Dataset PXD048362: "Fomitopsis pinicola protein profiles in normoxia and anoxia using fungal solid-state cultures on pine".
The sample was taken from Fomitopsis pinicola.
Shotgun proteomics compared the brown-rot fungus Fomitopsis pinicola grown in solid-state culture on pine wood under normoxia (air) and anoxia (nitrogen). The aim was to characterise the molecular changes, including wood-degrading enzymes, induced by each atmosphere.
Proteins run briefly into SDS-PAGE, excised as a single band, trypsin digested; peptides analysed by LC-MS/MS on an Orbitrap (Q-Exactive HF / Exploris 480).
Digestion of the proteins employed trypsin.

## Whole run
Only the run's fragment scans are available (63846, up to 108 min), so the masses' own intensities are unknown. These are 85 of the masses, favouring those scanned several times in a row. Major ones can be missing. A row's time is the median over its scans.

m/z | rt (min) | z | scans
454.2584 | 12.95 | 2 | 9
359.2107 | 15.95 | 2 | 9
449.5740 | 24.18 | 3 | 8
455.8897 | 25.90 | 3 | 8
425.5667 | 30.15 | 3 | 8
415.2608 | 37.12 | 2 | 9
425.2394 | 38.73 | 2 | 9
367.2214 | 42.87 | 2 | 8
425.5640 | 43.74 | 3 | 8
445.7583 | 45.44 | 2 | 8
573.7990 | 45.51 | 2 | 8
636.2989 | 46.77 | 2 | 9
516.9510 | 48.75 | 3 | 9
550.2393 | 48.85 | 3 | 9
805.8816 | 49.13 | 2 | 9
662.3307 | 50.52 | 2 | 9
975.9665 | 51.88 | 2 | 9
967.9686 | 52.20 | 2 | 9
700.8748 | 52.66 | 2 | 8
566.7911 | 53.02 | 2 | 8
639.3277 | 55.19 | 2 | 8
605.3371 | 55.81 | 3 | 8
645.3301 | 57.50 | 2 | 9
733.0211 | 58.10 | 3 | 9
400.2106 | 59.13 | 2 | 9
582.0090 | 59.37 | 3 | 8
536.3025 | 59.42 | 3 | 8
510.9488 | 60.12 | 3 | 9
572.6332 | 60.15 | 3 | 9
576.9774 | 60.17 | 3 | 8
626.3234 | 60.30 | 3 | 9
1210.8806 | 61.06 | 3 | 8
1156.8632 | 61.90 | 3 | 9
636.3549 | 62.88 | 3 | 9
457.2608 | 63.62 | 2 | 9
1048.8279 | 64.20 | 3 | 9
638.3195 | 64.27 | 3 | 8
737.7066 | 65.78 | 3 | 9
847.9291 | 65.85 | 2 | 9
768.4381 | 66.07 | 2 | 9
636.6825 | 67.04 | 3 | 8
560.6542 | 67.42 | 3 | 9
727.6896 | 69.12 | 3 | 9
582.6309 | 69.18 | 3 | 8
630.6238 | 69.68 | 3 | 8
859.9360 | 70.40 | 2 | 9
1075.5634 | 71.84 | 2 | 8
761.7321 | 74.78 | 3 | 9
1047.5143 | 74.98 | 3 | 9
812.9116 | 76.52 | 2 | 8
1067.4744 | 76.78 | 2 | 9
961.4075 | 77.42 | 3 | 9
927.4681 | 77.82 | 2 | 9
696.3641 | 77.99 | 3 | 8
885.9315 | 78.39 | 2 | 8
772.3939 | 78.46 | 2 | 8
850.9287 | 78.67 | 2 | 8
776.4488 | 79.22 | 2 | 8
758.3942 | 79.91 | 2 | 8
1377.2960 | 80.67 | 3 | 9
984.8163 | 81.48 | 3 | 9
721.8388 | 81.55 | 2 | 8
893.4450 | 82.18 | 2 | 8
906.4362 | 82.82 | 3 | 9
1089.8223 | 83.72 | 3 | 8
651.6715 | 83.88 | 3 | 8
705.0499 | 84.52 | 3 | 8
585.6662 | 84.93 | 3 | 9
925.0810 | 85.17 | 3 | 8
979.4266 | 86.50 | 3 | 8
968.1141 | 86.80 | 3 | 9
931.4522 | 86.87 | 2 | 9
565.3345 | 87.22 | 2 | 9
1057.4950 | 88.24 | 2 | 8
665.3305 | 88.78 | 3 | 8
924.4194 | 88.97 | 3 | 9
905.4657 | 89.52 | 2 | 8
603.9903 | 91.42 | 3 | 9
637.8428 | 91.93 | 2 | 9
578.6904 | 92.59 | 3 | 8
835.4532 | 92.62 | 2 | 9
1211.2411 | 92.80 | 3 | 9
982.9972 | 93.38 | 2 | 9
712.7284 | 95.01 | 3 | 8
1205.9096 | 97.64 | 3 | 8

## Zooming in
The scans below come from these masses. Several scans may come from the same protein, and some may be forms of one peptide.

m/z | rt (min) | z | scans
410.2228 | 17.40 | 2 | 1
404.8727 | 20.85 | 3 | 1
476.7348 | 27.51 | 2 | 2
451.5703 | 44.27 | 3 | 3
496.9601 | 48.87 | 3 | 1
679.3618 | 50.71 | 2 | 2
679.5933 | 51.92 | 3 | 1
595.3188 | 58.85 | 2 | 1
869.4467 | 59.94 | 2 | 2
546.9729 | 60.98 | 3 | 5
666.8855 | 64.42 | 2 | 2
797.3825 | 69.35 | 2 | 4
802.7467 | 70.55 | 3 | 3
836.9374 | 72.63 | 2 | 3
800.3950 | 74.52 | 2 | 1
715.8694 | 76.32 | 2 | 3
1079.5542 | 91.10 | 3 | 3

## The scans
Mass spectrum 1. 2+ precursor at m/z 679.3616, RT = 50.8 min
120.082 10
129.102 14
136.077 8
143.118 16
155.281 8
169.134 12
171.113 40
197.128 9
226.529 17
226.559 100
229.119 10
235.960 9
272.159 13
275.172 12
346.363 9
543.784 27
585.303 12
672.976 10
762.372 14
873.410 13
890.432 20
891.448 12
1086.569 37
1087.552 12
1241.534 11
Match: VATPVQNMLEQK (90%)
Protein: Peptidase A1 domain-containing protein (FOMPIDRAFT_1145956, S8E851, Fomitopsis schrenkii)
Assignments:
120.082 10 unassigned
129.102 14 y1-H2O
136.077 8 unassigned
143.118 16 a2
155.281 8 unassigned
169.134 12 internal PV-CO
171.113 40 b2
197.128 9 internal PV
226.529 17 unassigned
226.559 100 unassigned
229.119 10 unassigned
235.960 9 unassigned
272.159 13 b3
275.172 12 y2
346.363 9 unassigned
543.784 27 y9^2
585.303 12 y10-H2O^2
672.976 10 unassigned
762.372 14 y6
873.410 13 y7-NH3
890.432 20 y7
891.448 12 unassigned
1086.569 37 y9
1087.552 12 unassigned
1241.534 11 unassigned

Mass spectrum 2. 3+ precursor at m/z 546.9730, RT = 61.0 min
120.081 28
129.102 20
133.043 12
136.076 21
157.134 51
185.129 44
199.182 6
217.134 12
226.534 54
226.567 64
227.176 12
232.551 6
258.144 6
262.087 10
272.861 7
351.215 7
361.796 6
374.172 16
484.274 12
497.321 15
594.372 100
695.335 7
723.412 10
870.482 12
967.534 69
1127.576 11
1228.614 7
Match: LAILTC[Carbamidomethyl]PFEPPRPK (50%); IAILTC[Carbamidomethyl]PFEPPRPK (50%)
Protein: T-complex protein 1 subunit epsilon (FOMPIDRAFT_1120404, S8FIX6, Fomitopsis schrenkii)
Assignments, assuming the first:
120.081 28 Imm-F
129.102 20 y1-H2O
133.043 12 Imm-C(cam)
136.076 21 unassigned
157.134 51 a2
185.129 44 b2
199.182 6 internal IL-CO
217.134 12 unassigned
226.534 54 unassigned
226.567 64 unassigned
227.176 12 internal IL
232.551 6 unassigned
258.144 6 unassigned
262.087 10 internal TC[Carbamidomethyl]
272.861 7 unassigned
351.215 7 internal PPR
361.796 6 unassigned
374.172 16 internal PFE
484.274 12 y8^2
497.321 15 y4
594.372 100 y5
695.335 7 unassigned
723.412 10 y6
870.482 12 y7
967.534 69 y8
1127.576 11 y9
1228.614 7 y10

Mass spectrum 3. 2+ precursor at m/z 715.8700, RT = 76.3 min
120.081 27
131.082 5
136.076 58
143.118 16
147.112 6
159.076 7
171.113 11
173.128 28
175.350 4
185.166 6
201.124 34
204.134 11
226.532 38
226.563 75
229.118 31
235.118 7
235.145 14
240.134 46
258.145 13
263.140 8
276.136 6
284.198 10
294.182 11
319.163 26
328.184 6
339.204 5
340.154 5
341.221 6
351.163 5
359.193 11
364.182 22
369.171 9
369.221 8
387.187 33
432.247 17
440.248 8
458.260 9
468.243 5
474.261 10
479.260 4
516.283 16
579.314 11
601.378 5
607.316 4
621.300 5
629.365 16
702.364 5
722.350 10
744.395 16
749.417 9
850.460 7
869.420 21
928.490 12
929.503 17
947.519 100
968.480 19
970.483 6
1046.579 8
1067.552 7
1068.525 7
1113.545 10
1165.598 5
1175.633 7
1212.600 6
Match: SLYVVFDQANFK (99%)
Protein: Peptidase A1 domain-containing protein (FOMPIDRAFT_1145956, S8E851, Fomitopsis schrenkii)
Assignments:
120.081 27 Imm-F
131.082 5 unassigned
136.076 58 Imm-Y
143.118 16 unassigned
147.112 6 y1
159.076 7 unassigned
171.113 11 unassigned
173.128 28 a2
175.350 4 unassigned
185.166 6 unassigned
201.124 34 b2
204.134 11 unassigned
226.532 38 unassigned
226.563 75 unassigned
229.118 31 unassigned
235.118 7 unassigned
235.145 14 unassigned
240.134 46 unassigned
258.145 13 unassigned
263.140 8 unassigned
276.136 6 unassigned
284.198 10 unassigned
294.182 11 y2
319.163 26 unassigned
328.184 6 unassigned
339.204 5 unassigned
340.154 5 unassigned
341.221 6 unassigned
351.163 5 unassigned
359.193 11 unassigned
364.182 22 b3
369.171 9 unassigned
369.221 8 unassigned
387.187 33 unassigned
432.247 17 unassigned
440.248 8 unassigned
458.260 9 unassigned
468.243 5 unassigned
474.261 10 unassigned
479.260 4 y4
516.283 16 unassigned
579.314 11 unassigned
601.378 5 unassigned
607.316 4 y5
621.300 5 unassigned
629.365 16 unassigned
702.364 5 unassigned
722.350 10 y6
744.395 16 unassigned
749.417 9 unassigned
850.460 7 unassigned
869.420 21 y7
928.490 12 unassigned
929.503 17 unassigned
947.519 100 unassigned
968.480 19 y8
970.483 6 unassigned
1046.579 8 unassigned
1067.552 7 y9
1068.525 7 unassigned
1113.545 10 unassigned
1165.598 5 unassigned
1175.633 7 unassigned
1212.600 6 y10-H2O

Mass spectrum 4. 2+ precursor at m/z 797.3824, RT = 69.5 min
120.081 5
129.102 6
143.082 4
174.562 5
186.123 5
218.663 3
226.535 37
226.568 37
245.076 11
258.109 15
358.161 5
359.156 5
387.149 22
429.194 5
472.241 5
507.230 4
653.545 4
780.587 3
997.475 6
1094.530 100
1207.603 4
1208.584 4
Match: AADEIPSIEQYAMR (90%)
Protein: T-complex protein 1 subunit epsilon (FOMPIDRAFT_1120404, S8FIX6, Fomitopsis schrenkii)
Assignments:
120.081 5 unassigned
129.102 6 unassigned
143.082 4 b2
174.562 5 unassigned
186.123 5 unassigned
218.663 3 unassigned
226.535 37 unassigned
226.568 37 unassigned
245.076 11 internal DE
258.109 15 b3
358.161 5 internal DEI
359.156 5 a4
387.149 22 b4
429.194 5 unassigned
472.241 5 unassigned
507.230 4 unassigned
653.545 4 unassigned
780.587 3 unassigned
997.475 6 y8
1094.530 100 y9
1207.603 4 y10
1208.584 4 unassigned

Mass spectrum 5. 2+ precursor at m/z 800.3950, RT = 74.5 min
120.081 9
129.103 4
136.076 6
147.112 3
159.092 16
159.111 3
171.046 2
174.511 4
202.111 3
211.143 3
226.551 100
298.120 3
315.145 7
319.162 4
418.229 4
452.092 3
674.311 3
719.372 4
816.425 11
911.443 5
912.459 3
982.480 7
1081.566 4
Match: GFWQVASTAYAVDGK (90%)
Protein: Peptidase A1 domain-containing protein (FOMPIDRAFT_1145956, S8E851, Fomitopsis schrenkii)
Assignments:
120.081 9 Imm-F
129.103 4 y1-H2O
136.076 6 Imm-Y
147.112 3 y1
159.092 16 Imm-W
159.111 3 unassigned
171.046 2 unassigned
174.511 4 unassigned
202.111 3 unassigned
211.143 3 unassigned
226.551 100 unassigned
298.120 3 unassigned
315.145 7 unassigned
319.162 4 y3
418.229 4 y4
452.092 3 unassigned
674.311 3 unassigned
719.372 4 unassigned
816.425 11 unassigned
911.443 5 y9
912.459 3 unassigned
982.480 7 y10
1081.566 4 y11

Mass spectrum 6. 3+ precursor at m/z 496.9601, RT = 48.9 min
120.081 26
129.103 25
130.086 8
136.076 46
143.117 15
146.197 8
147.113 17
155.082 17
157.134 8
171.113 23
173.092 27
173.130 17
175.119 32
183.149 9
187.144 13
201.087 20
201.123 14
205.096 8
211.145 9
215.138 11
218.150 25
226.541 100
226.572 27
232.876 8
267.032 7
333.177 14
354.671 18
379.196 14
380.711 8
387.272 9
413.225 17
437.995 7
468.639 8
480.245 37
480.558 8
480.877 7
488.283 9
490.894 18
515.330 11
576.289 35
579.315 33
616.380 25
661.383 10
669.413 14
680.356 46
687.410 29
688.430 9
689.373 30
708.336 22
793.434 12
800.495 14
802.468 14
Match: RQQYLLATQLVR (99%)
Protein: T-complex protein 1 subunit epsilon (FOMPIDRAFT_1120404, S8FIX6, Fomitopsis schrenkii)
Assignments:
120.081 26 unassigned
129.103 25 unassigned
130.086 8 unassigned
136.076 46 Imm-Y
143.117 15 unassigned
146.197 8 unassigned
147.113 17 unassigned
155.082 17 unassigned
157.134 8 unassigned
171.113 23 unassigned
173.092 27 unassigned
173.130 17 unassigned
175.119 32 y1
183.149 9 unassigned
187.144 13 unassigned
201.087 20 unassigned
201.123 14 unassigned
205.096 8 unassigned
211.145 9 unassigned
215.138 11 unassigned
218.150 25 unassigned
226.541 100 unassigned
226.572 27 unassigned
232.876 8 unassigned
267.032 7 unassigned
333.177 14 unassigned
354.671 18 unassigned
379.196 14 unassigned
380.711 8 unassigned
387.272 9 y3
413.225 17 b3
437.995 7 unassigned
468.639 8 unassigned
480.245 37 unassigned
480.558 8 unassigned
480.877 7 unassigned
488.283 9 unassigned
490.894 18 unassigned
515.330 11 y4
576.289 35 b4
579.315 33 unassigned
616.380 25 y5
661.383 10 unassigned
669.413 14 y6-H2O
680.356 46 unassigned
687.410 29 y6
688.430 9 unassigned
689.373 30 b5
708.336 22 unassigned
793.434 12 unassigned
800.495 14 y7
802.468 14 b6

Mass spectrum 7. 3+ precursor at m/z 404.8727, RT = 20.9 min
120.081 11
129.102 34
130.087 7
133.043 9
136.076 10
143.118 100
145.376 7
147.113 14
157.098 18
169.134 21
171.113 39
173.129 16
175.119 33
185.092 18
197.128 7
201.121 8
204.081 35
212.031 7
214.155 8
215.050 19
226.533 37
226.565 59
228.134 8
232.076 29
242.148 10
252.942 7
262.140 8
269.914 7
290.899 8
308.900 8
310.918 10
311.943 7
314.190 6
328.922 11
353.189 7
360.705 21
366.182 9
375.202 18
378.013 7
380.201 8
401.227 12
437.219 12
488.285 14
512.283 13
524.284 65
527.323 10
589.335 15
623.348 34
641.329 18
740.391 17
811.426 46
Match: AC[Carbamidomethyl]AVAVEHLDK (99%)
Protein: T-complex protein 1 subunit epsilon (FOMPIDRAFT_1120404, S8FIX6, Fomitopsis schrenkii)
Assignments:
120.081 11 unassigned
129.102 34 y1-H2O
130.087 7 y1-NH3
133.043 9 Imm-C(cam)
136.076 10 unassigned
143.118 100 unassigned
145.376 7 unassigned
147.113 14 y1
157.098 18 unassigned
169.134 21 unassigned
171.113 39 unassigned
173.129 16 unassigned
175.119 33 unassigned
185.092 18 unassigned
197.128 7 unassigned
201.121 8 unassigned
204.081 35 a2
212.031 7 unassigned
214.155 8 unassigned
215.050 19 unassigned
226.533 37 unassigned
226.565 59 unassigned
228.134 8 unassigned
232.076 29 b2
242.148 10 unassigned
252.942 7 unassigned
262.140 8 y2
269.914 7 unassigned
290.899 8 unassigned
308.900 8 unassigned
310.918 10 unassigned
311.943 7 unassigned
314.190 6 unassigned
328.922 11 unassigned
353.189 7 unassigned
360.705 21 unassigned
366.182 9 unassigned
375.202 18 unassigned
378.013 7 unassigned
380.201 8 unassigned
401.227 12 unassigned
437.219 12 unassigned
488.285 14 unassigned
512.283 13 y4
524.284 65 unassigned
527.323 10 unassigned
589.335 15 unassigned
623.348 34 unassigned
641.329 18 y5
740.391 17 y6
811.426 46 y7

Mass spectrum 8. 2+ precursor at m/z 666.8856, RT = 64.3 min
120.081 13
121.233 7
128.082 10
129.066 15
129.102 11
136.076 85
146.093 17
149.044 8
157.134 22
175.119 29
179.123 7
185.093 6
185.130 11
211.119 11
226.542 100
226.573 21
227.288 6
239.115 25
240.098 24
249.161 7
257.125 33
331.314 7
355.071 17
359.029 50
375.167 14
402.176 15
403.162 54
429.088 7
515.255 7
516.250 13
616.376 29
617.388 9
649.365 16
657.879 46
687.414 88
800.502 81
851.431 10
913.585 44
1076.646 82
Relative to scan 6, the neutral mass is about 156.10 Da lighter. Recurring here: scan 6's y1, y5, y6 and y7. Shifted by that mass: that scan's b3 to 257.125 (b2 here).
Match: QQYLLATQLVR (99%)
Protein: T-complex protein 1 subunit epsilon (FOMPIDRAFT_1120404, S8FIX6, Fomitopsis schrenkii)
Assignments:
120.081 13 unassigned
121.233 7 unassigned
128.082 10 unassigned
129.066 15 unassigned
129.102 11 unassigned
136.076 85 Imm-Y
146.093 17 unassigned
149.044 8 unassigned
157.134 22 internal LA-CO
175.119 29 y1
179.123 7 unassigned
185.093 6 unassigned
185.130 11 internal LA
211.119 11 unassigned
226.542 100 unassigned
226.573 21 unassigned
227.288 6 unassigned
239.115 25 b2-H2O
240.098 24 b2-NH3
249.161 7 unassigned
257.125 33 b2
331.314 7 unassigned
355.071 17 unassigned
359.029 50 unassigned
375.167 14 unassigned
402.176 15 b3-H2O
403.162 54 b3-NH3
429.088 7 unassigned
515.255 7 unassigned
516.250 13 b4-NH3
616.376 29 y5
617.388 9 unassigned
649.365 16 unassigned
657.879 46 parent-H2O^2
687.414 88 y6
800.502 81 y7
851.431 10 unassigned
913.585 44 y8
1076.646 82 y9

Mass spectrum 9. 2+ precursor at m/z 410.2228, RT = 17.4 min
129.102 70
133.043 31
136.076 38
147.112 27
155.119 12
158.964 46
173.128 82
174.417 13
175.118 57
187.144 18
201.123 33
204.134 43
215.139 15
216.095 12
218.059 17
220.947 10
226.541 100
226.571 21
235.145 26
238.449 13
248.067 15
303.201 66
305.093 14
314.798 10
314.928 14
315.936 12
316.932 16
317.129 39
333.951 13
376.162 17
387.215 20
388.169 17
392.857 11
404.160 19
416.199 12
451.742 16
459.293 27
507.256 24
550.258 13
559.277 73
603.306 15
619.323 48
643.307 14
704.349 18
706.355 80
Match: LSC[Carbamidomethyl]GVVGK (99%)
Protein: Dihydrodipicolinate synthetase (FOMPIDRAFT_1059824, S8EDV2, Fomitopsis schrenkii)
Assignments:
129.102 70 y1-H2O
133.043 31 Imm-C(cam)
136.076 38 unassigned
147.112 27 y1
155.119 12 unassigned
158.964 46 unassigned
173.128 82 a2
174.417 13 unassigned
175.118 57 unassigned
187.144 18 unassigned
201.123 33 b2
204.134 43 y2
215.139 15 unassigned
216.095 12 unassigned
218.059 17 unassigned
220.947 10 unassigned
226.541 100 unassigned
226.571 21 unassigned
235.145 26 unassigned
238.449 13 unassigned
248.067 15 unassigned
303.201 66 y3
305.093 14 internal SC[Carbamidomethyl]G
314.798 10 unassigned
314.928 14 unassigned
315.936 12 unassigned
316.932 16 unassigned
317.129 39 internal C[Carbamidomethyl]GV
333.951 13 unassigned
376.162 17 unassigned
387.215 20 unassigned
388.169 17 unassigned
392.857 11 unassigned
404.160 19 internal SC[Carbamidomethyl]GV
416.199 12 internal C[Carbamidomethyl]GVV
451.742 16 unassigned
459.293 27 y5
507.256 24 unassigned
550.258 13 unassigned
559.277 73 unassigned
603.306 15 unassigned
619.323 48 y6
643.307 14 unassigned
704.349 18 unassigned
706.355 80 y7

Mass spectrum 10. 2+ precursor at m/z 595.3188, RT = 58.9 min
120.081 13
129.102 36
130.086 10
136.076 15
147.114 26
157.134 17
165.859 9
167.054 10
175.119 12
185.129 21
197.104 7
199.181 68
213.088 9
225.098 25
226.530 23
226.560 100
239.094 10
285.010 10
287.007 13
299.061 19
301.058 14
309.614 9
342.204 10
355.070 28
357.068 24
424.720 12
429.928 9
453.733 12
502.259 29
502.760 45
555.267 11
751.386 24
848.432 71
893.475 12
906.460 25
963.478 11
Match: LIDPPVFTC[Carbamidomethyl]K (90%)
Protein: Peptidase A1 domain-containing protein (FOMPIDRAFT_1145956, S8E851, Fomitopsis schrenkii)
Assignments:
120.081 13 Imm-F
129.102 36 y1-H2O
130.086 10 y1-NH3
136.076 15 unassigned
147.114 26 y1
157.134 17 unassigned
165.859 9 unassigned
167.054 10 unassigned
175.119 12 unassigned
185.129 21 unassigned
197.104 7 unassigned
199.181 68 a2
213.088 9 unassigned
225.098 25 unassigned
226.530 23 unassigned
226.560 100 unassigned
239.094 10 unassigned
285.010 10 unassigned
287.007 13 unassigned
299.061 19 unassigned
301.058 14 unassigned
309.614 9 unassigned
342.204 10 b3
355.070 28 unassigned
357.068 24 unassigned
424.720 12 y7^2
429.928 9 unassigned
453.733 12 unassigned
502.259 29 unassigned
502.760 45 unassigned
555.267 11 y4
751.386 24 y6
848.432 71 y7
893.475 12 unassigned
906.460 25 unassigned
963.478 11 y8

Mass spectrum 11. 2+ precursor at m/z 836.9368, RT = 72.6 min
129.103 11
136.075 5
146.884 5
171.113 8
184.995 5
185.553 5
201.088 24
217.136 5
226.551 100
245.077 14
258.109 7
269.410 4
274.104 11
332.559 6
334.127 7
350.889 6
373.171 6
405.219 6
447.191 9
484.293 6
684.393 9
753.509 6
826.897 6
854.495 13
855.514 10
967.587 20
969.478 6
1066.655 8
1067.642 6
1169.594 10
Match: AVLKIDDVIVSGEAED (90%)
Protein: T-complex protein 1 subunit epsilon (FOMPIDRAFT_1120404, S8FIX6, Fomitopsis schrenkii)
Assignments:
129.103 11 unassigned
136.075 5 unassigned
146.884 5 unassigned
171.113 8 b2
184.995 5 unassigned
185.553 5 unassigned
201.088 24 unassigned
217.136 5 unassigned
226.551 100 unassigned
245.077 14 y2-H2O
258.109 7 internal GEA
269.410 4 unassigned
274.104 11 internal SGE
332.559 6 unassigned
334.127 7 y3
350.889 6 unassigned
373.171 6 internal VSGE
405.219 6 unassigned
447.191 9 unassigned
484.293 6 b9^2
684.393 9 unassigned
753.509 6 unassigned
826.897 6 unassigned
854.495 13 b8
855.514 10 unassigned
967.587 20 b9
969.478 6 unassigned
1066.655 8 b10
1067.642 6 unassigned
1169.594 10 unassigned

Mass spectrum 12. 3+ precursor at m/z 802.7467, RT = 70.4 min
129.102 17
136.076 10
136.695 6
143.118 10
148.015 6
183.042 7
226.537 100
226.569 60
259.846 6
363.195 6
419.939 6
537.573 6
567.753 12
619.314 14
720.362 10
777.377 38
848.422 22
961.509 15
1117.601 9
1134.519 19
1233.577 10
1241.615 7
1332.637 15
Match: KTLNDNGFEDVVIIAGTGAQSTR (90%)
Protein: Dihydrodipicolinate synthetase (FOMPIDRAFT_1059824, S8EDV2, Fomitopsis schrenkii)
Assignments:
129.102 17 unassigned
136.076 10 unassigned
136.695 6 unassigned
143.118 10 unassigned
148.015 6 unassigned
183.042 7 unassigned
226.537 100 unassigned
226.569 60 unassigned
259.846 6 unassigned
363.195 6 y3
419.939 6 unassigned
537.573 6 unassigned
567.753 12 b10^2
619.314 14 y6
720.362 10 y7
777.377 38 y8
848.422 22 y9
961.509 15 y10
1117.601 9 unassigned
1134.519 19 b10
1233.577 10 b11
1241.615 7 unassigned
1332.637 15 b12

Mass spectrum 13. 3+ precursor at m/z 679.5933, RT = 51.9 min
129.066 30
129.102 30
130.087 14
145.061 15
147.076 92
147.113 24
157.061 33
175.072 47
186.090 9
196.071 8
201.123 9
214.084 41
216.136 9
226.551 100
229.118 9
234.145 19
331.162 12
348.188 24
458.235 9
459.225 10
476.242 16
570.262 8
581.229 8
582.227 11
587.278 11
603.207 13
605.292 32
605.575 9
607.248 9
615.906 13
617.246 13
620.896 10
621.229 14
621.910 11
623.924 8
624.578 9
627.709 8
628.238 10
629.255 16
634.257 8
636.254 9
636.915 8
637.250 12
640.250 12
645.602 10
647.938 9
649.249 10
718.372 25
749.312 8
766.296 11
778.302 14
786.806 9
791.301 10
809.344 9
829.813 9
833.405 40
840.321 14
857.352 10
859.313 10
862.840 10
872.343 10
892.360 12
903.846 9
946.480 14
Match: unidentified

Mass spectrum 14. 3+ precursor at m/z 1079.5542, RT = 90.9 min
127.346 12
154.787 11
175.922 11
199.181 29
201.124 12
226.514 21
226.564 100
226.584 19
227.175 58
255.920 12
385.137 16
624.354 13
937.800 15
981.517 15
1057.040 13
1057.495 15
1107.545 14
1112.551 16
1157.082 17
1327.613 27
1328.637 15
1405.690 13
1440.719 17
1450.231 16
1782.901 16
Match: ILISPDGDITVTNDGATILSQMEVEHQIAR (90%)
Protein: T-complex protein 1 subunit epsilon (FOMPIDRAFT_1120404, S8FIX6, Fomitopsis schrenkii)
Assignments:
127.346 12 unassigned
154.787 11 unassigned
175.922 11 unassigned
199.181 29 a2
201.124 12 unassigned
226.514 21 unassigned
226.564 100 unassigned
226.584 19 unassigned
227.175 58 b2
255.920 12 unassigned
385.137 16 internal PDGD
624.354 13 y5
937.800 15 unassigned
981.517 15 y8
1057.040 13 y19^2
1057.495 15 unassigned
1107.545 14 unassigned
1112.551 16 y9
1157.082 17 y21^2
1327.613 27 unassigned
1328.637 15 unassigned
1405.690 13 y26^2
1440.719 17 y12
1450.231 16 unassigned
1782.901 16 y16

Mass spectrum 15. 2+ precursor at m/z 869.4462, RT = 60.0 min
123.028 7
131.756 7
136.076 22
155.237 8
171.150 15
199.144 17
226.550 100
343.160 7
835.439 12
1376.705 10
Match: VVYGGGAADISC[Carbamidomethyl]SLAVAK (60%)
Protein: T-complex protein 1 subunit epsilon (FOMPIDRAFT_1120404, S8FIX6, Fomitopsis schrenkii), if the peptide is right
Assignments:
123.028 7 unassigned
131.756 7 unassigned
136.076 22 Imm-Y
155.237 8 unassigned
171.150 15 a2
199.144 17 b2
226.550 100 unassigned
343.160 7 unassigned
835.439 12 y8
1376.705 10 y15

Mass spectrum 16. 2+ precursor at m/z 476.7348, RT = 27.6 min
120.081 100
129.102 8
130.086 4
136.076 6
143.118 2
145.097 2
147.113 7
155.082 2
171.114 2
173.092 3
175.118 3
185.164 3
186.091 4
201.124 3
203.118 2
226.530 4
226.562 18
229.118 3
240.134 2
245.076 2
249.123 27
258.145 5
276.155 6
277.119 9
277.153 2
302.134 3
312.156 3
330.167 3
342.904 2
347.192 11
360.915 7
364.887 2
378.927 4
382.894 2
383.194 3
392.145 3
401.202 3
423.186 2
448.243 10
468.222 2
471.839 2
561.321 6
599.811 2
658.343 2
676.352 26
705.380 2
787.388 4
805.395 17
Match: FEDLTAEK (99%)
Protein: T-complex protein 1 subunit epsilon (FOMPIDRAFT_1120404, S8FIX6, Fomitopsis schrenkii)
Assignments:
120.081 100 Imm-F
129.102 8 y1-H2O
130.086 4 y1-NH3
136.076 6 unassigned
143.118 2 unassigned
145.097 2 internal TA-CO
147.113 7 y1
155.082 2 internal TA-H2O
171.114 2 unassigned
173.092 3 internal TA
175.118 3 unassigned
185.164 3 unassigned
186.091 4 unassigned
201.124 3 internal DL-CO
203.118 2 unassigned
226.530 4 unassigned
226.562 18 unassigned
229.118 3 internal DL
240.134 2 unassigned
245.076 2 internal ED
249.123 27 a2
258.145 5 y2-H2O
276.155 6 y2
277.119 9 b2
277.153 2 unassigned
302.134 3 internal TAE
312.156 3 unassigned
330.167 3 y3-NH3
342.904 2 unassigned
347.192 11 y3
360.915 7 unassigned
364.887 2 unassigned
378.927 4 unassigned
382.894 2 unassigned
383.194 3 unassigned
392.145 3 b3
401.202 3 internal DLTA
423.186 2 unassigned
448.243 10 y4
468.222 2 parent-NH3^2
471.839 2 unassigned
561.321 6 y5
599.811 2 unassigned
658.343 2 y6-H2O
676.352 26 y6
705.380 2 unassigned
787.388 4 y7-H2O
805.395 17 y7

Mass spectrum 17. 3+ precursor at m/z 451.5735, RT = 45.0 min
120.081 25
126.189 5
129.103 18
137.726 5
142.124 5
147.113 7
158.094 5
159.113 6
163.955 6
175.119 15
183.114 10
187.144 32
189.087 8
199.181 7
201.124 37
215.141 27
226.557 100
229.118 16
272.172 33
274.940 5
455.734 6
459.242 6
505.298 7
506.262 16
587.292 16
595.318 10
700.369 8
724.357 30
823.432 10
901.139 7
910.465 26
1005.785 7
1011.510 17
Match: LDITSVEEYKR (99%)
Protein: T-complex protein 1 subunit epsilon (FOMPIDRAFT_1120404, S8FIX6, Fomitopsis schrenkii)
Assignments:
120.081 25 unassigned
126.189 5 unassigned
129.103 18 unassigned
137.726 5 unassigned
142.124 5 unassigned
147.113 7 unassigned
158.094 5 y1-NH3
159.113 6 unassigned
163.955 6 unassigned
175.119 15 y1
183.114 10 unassigned
187.144 32 unassigned
189.087 8 unassigned
199.181 7 unassigned
201.124 37 a2
215.141 27 unassigned
226.557 100 unassigned
229.118 16 b2
272.172 33 unassigned
274.940 5 unassigned
455.734 6 y7^2
459.242 6 unassigned
505.298 7 unassigned
506.262 16 y8^2
587.292 16 unassigned
595.318 10 y4
700.369 8 unassigned
724.357 30 y5
823.432 10 y6
901.139 7 unassigned
910.465 26 y7
1005.785 7 unassigned
1011.510 17 y8

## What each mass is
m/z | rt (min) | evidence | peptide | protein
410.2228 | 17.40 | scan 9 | LSC[Carbamidomethyl]GVVGK | Dihydrodipicolinate synthetase (S8EDV2)
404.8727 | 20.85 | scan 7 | AC[Carbamidomethyl]AVAVEHLDK | T-complex protein 1 subunit epsilon (S8FIX6)
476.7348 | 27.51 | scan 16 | FEDLTAEK | T-complex protein 1 subunit epsilon (S8FIX6)
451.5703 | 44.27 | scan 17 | LDITSVEEYKR | T-complex protein 1 subunit epsilon (S8FIX6)
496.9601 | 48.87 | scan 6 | RQQYLLATQLVR | T-complex protein 1 subunit epsilon (S8FIX6)
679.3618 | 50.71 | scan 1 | VATPVQNMLEQK | Peptidase A1 domain-containing protein (S8E851)
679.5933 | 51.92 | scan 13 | unlabelled | -
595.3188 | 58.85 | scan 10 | LIDPPVFTC[Carbamidomethyl]K | Peptidase A1 domain-containing protein (S8E851)
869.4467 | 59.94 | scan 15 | VVYGGGAADISC[Carbamidomethyl]SLAVAK (uncertain) | T-complex protein 1 subunit epsilon (S8FIX6), if the peptide is right
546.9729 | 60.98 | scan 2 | LAILTC[Carbamidomethyl]PFEPPRPK (I or L uncertain) | T-complex protein 1 subunit epsilon (S8FIX6)
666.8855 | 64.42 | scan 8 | QQYLLATQLVR | T-complex protein 1 subunit epsilon (S8FIX6)
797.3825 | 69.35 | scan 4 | AADEIPSIEQYAMR | T-complex protein 1 subunit epsilon (S8FIX6)
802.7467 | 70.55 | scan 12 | KTLNDNGFEDVVIIAGTGAQSTR | Dihydrodipicolinate synthetase (S8EDV2)
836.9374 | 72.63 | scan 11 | AVLKIDDVIVSGEAED | T-complex protein 1 subunit epsilon (S8FIX6)
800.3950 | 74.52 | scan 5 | GFWQVASTAYAVDGK | Peptidase A1 domain-containing protein (S8E851)
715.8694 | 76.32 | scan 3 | SLYVVFDQANFK | Peptidase A1 domain-containing protein (S8E851)
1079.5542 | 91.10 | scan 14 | ILISPDGDITVTNDGATILSQMEVEHQIAR | T-complex protein 1 subunit epsilon (S8FIX6)

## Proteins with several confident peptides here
- Scans 1, 3, 5 and 10: 4 peptides of Peptidase A1 domain-containing protein (FOMPIDRAFT_1145956, S8E851, Fomitopsis schrenkii). These scans cover residues 149-170, 204-218 and 321-332 of its 340 residues.
- Scans 2, 4, 6, 7, 8, 11, 14, 16 and 17: 9 peptides of T-complex protein 1 subunit epsilon (FOMPIDRAFT_1120404, S8FIX6, Fomitopsis schrenkii). These scans cover residues 61-90, 141-151, 249-262, 267-277, 346-353, 437-450 and 515-542 of its 542 residues. Scan 15 may belong here too.
- Scans 9 and 12: 2 peptides of Dihydrodipicolinate synthetase (FOMPIDRAFT_1059824, S8EDV2, Fomitopsis schrenkii). These scans cover residues 72-94 and 176-183 of its 309 residues.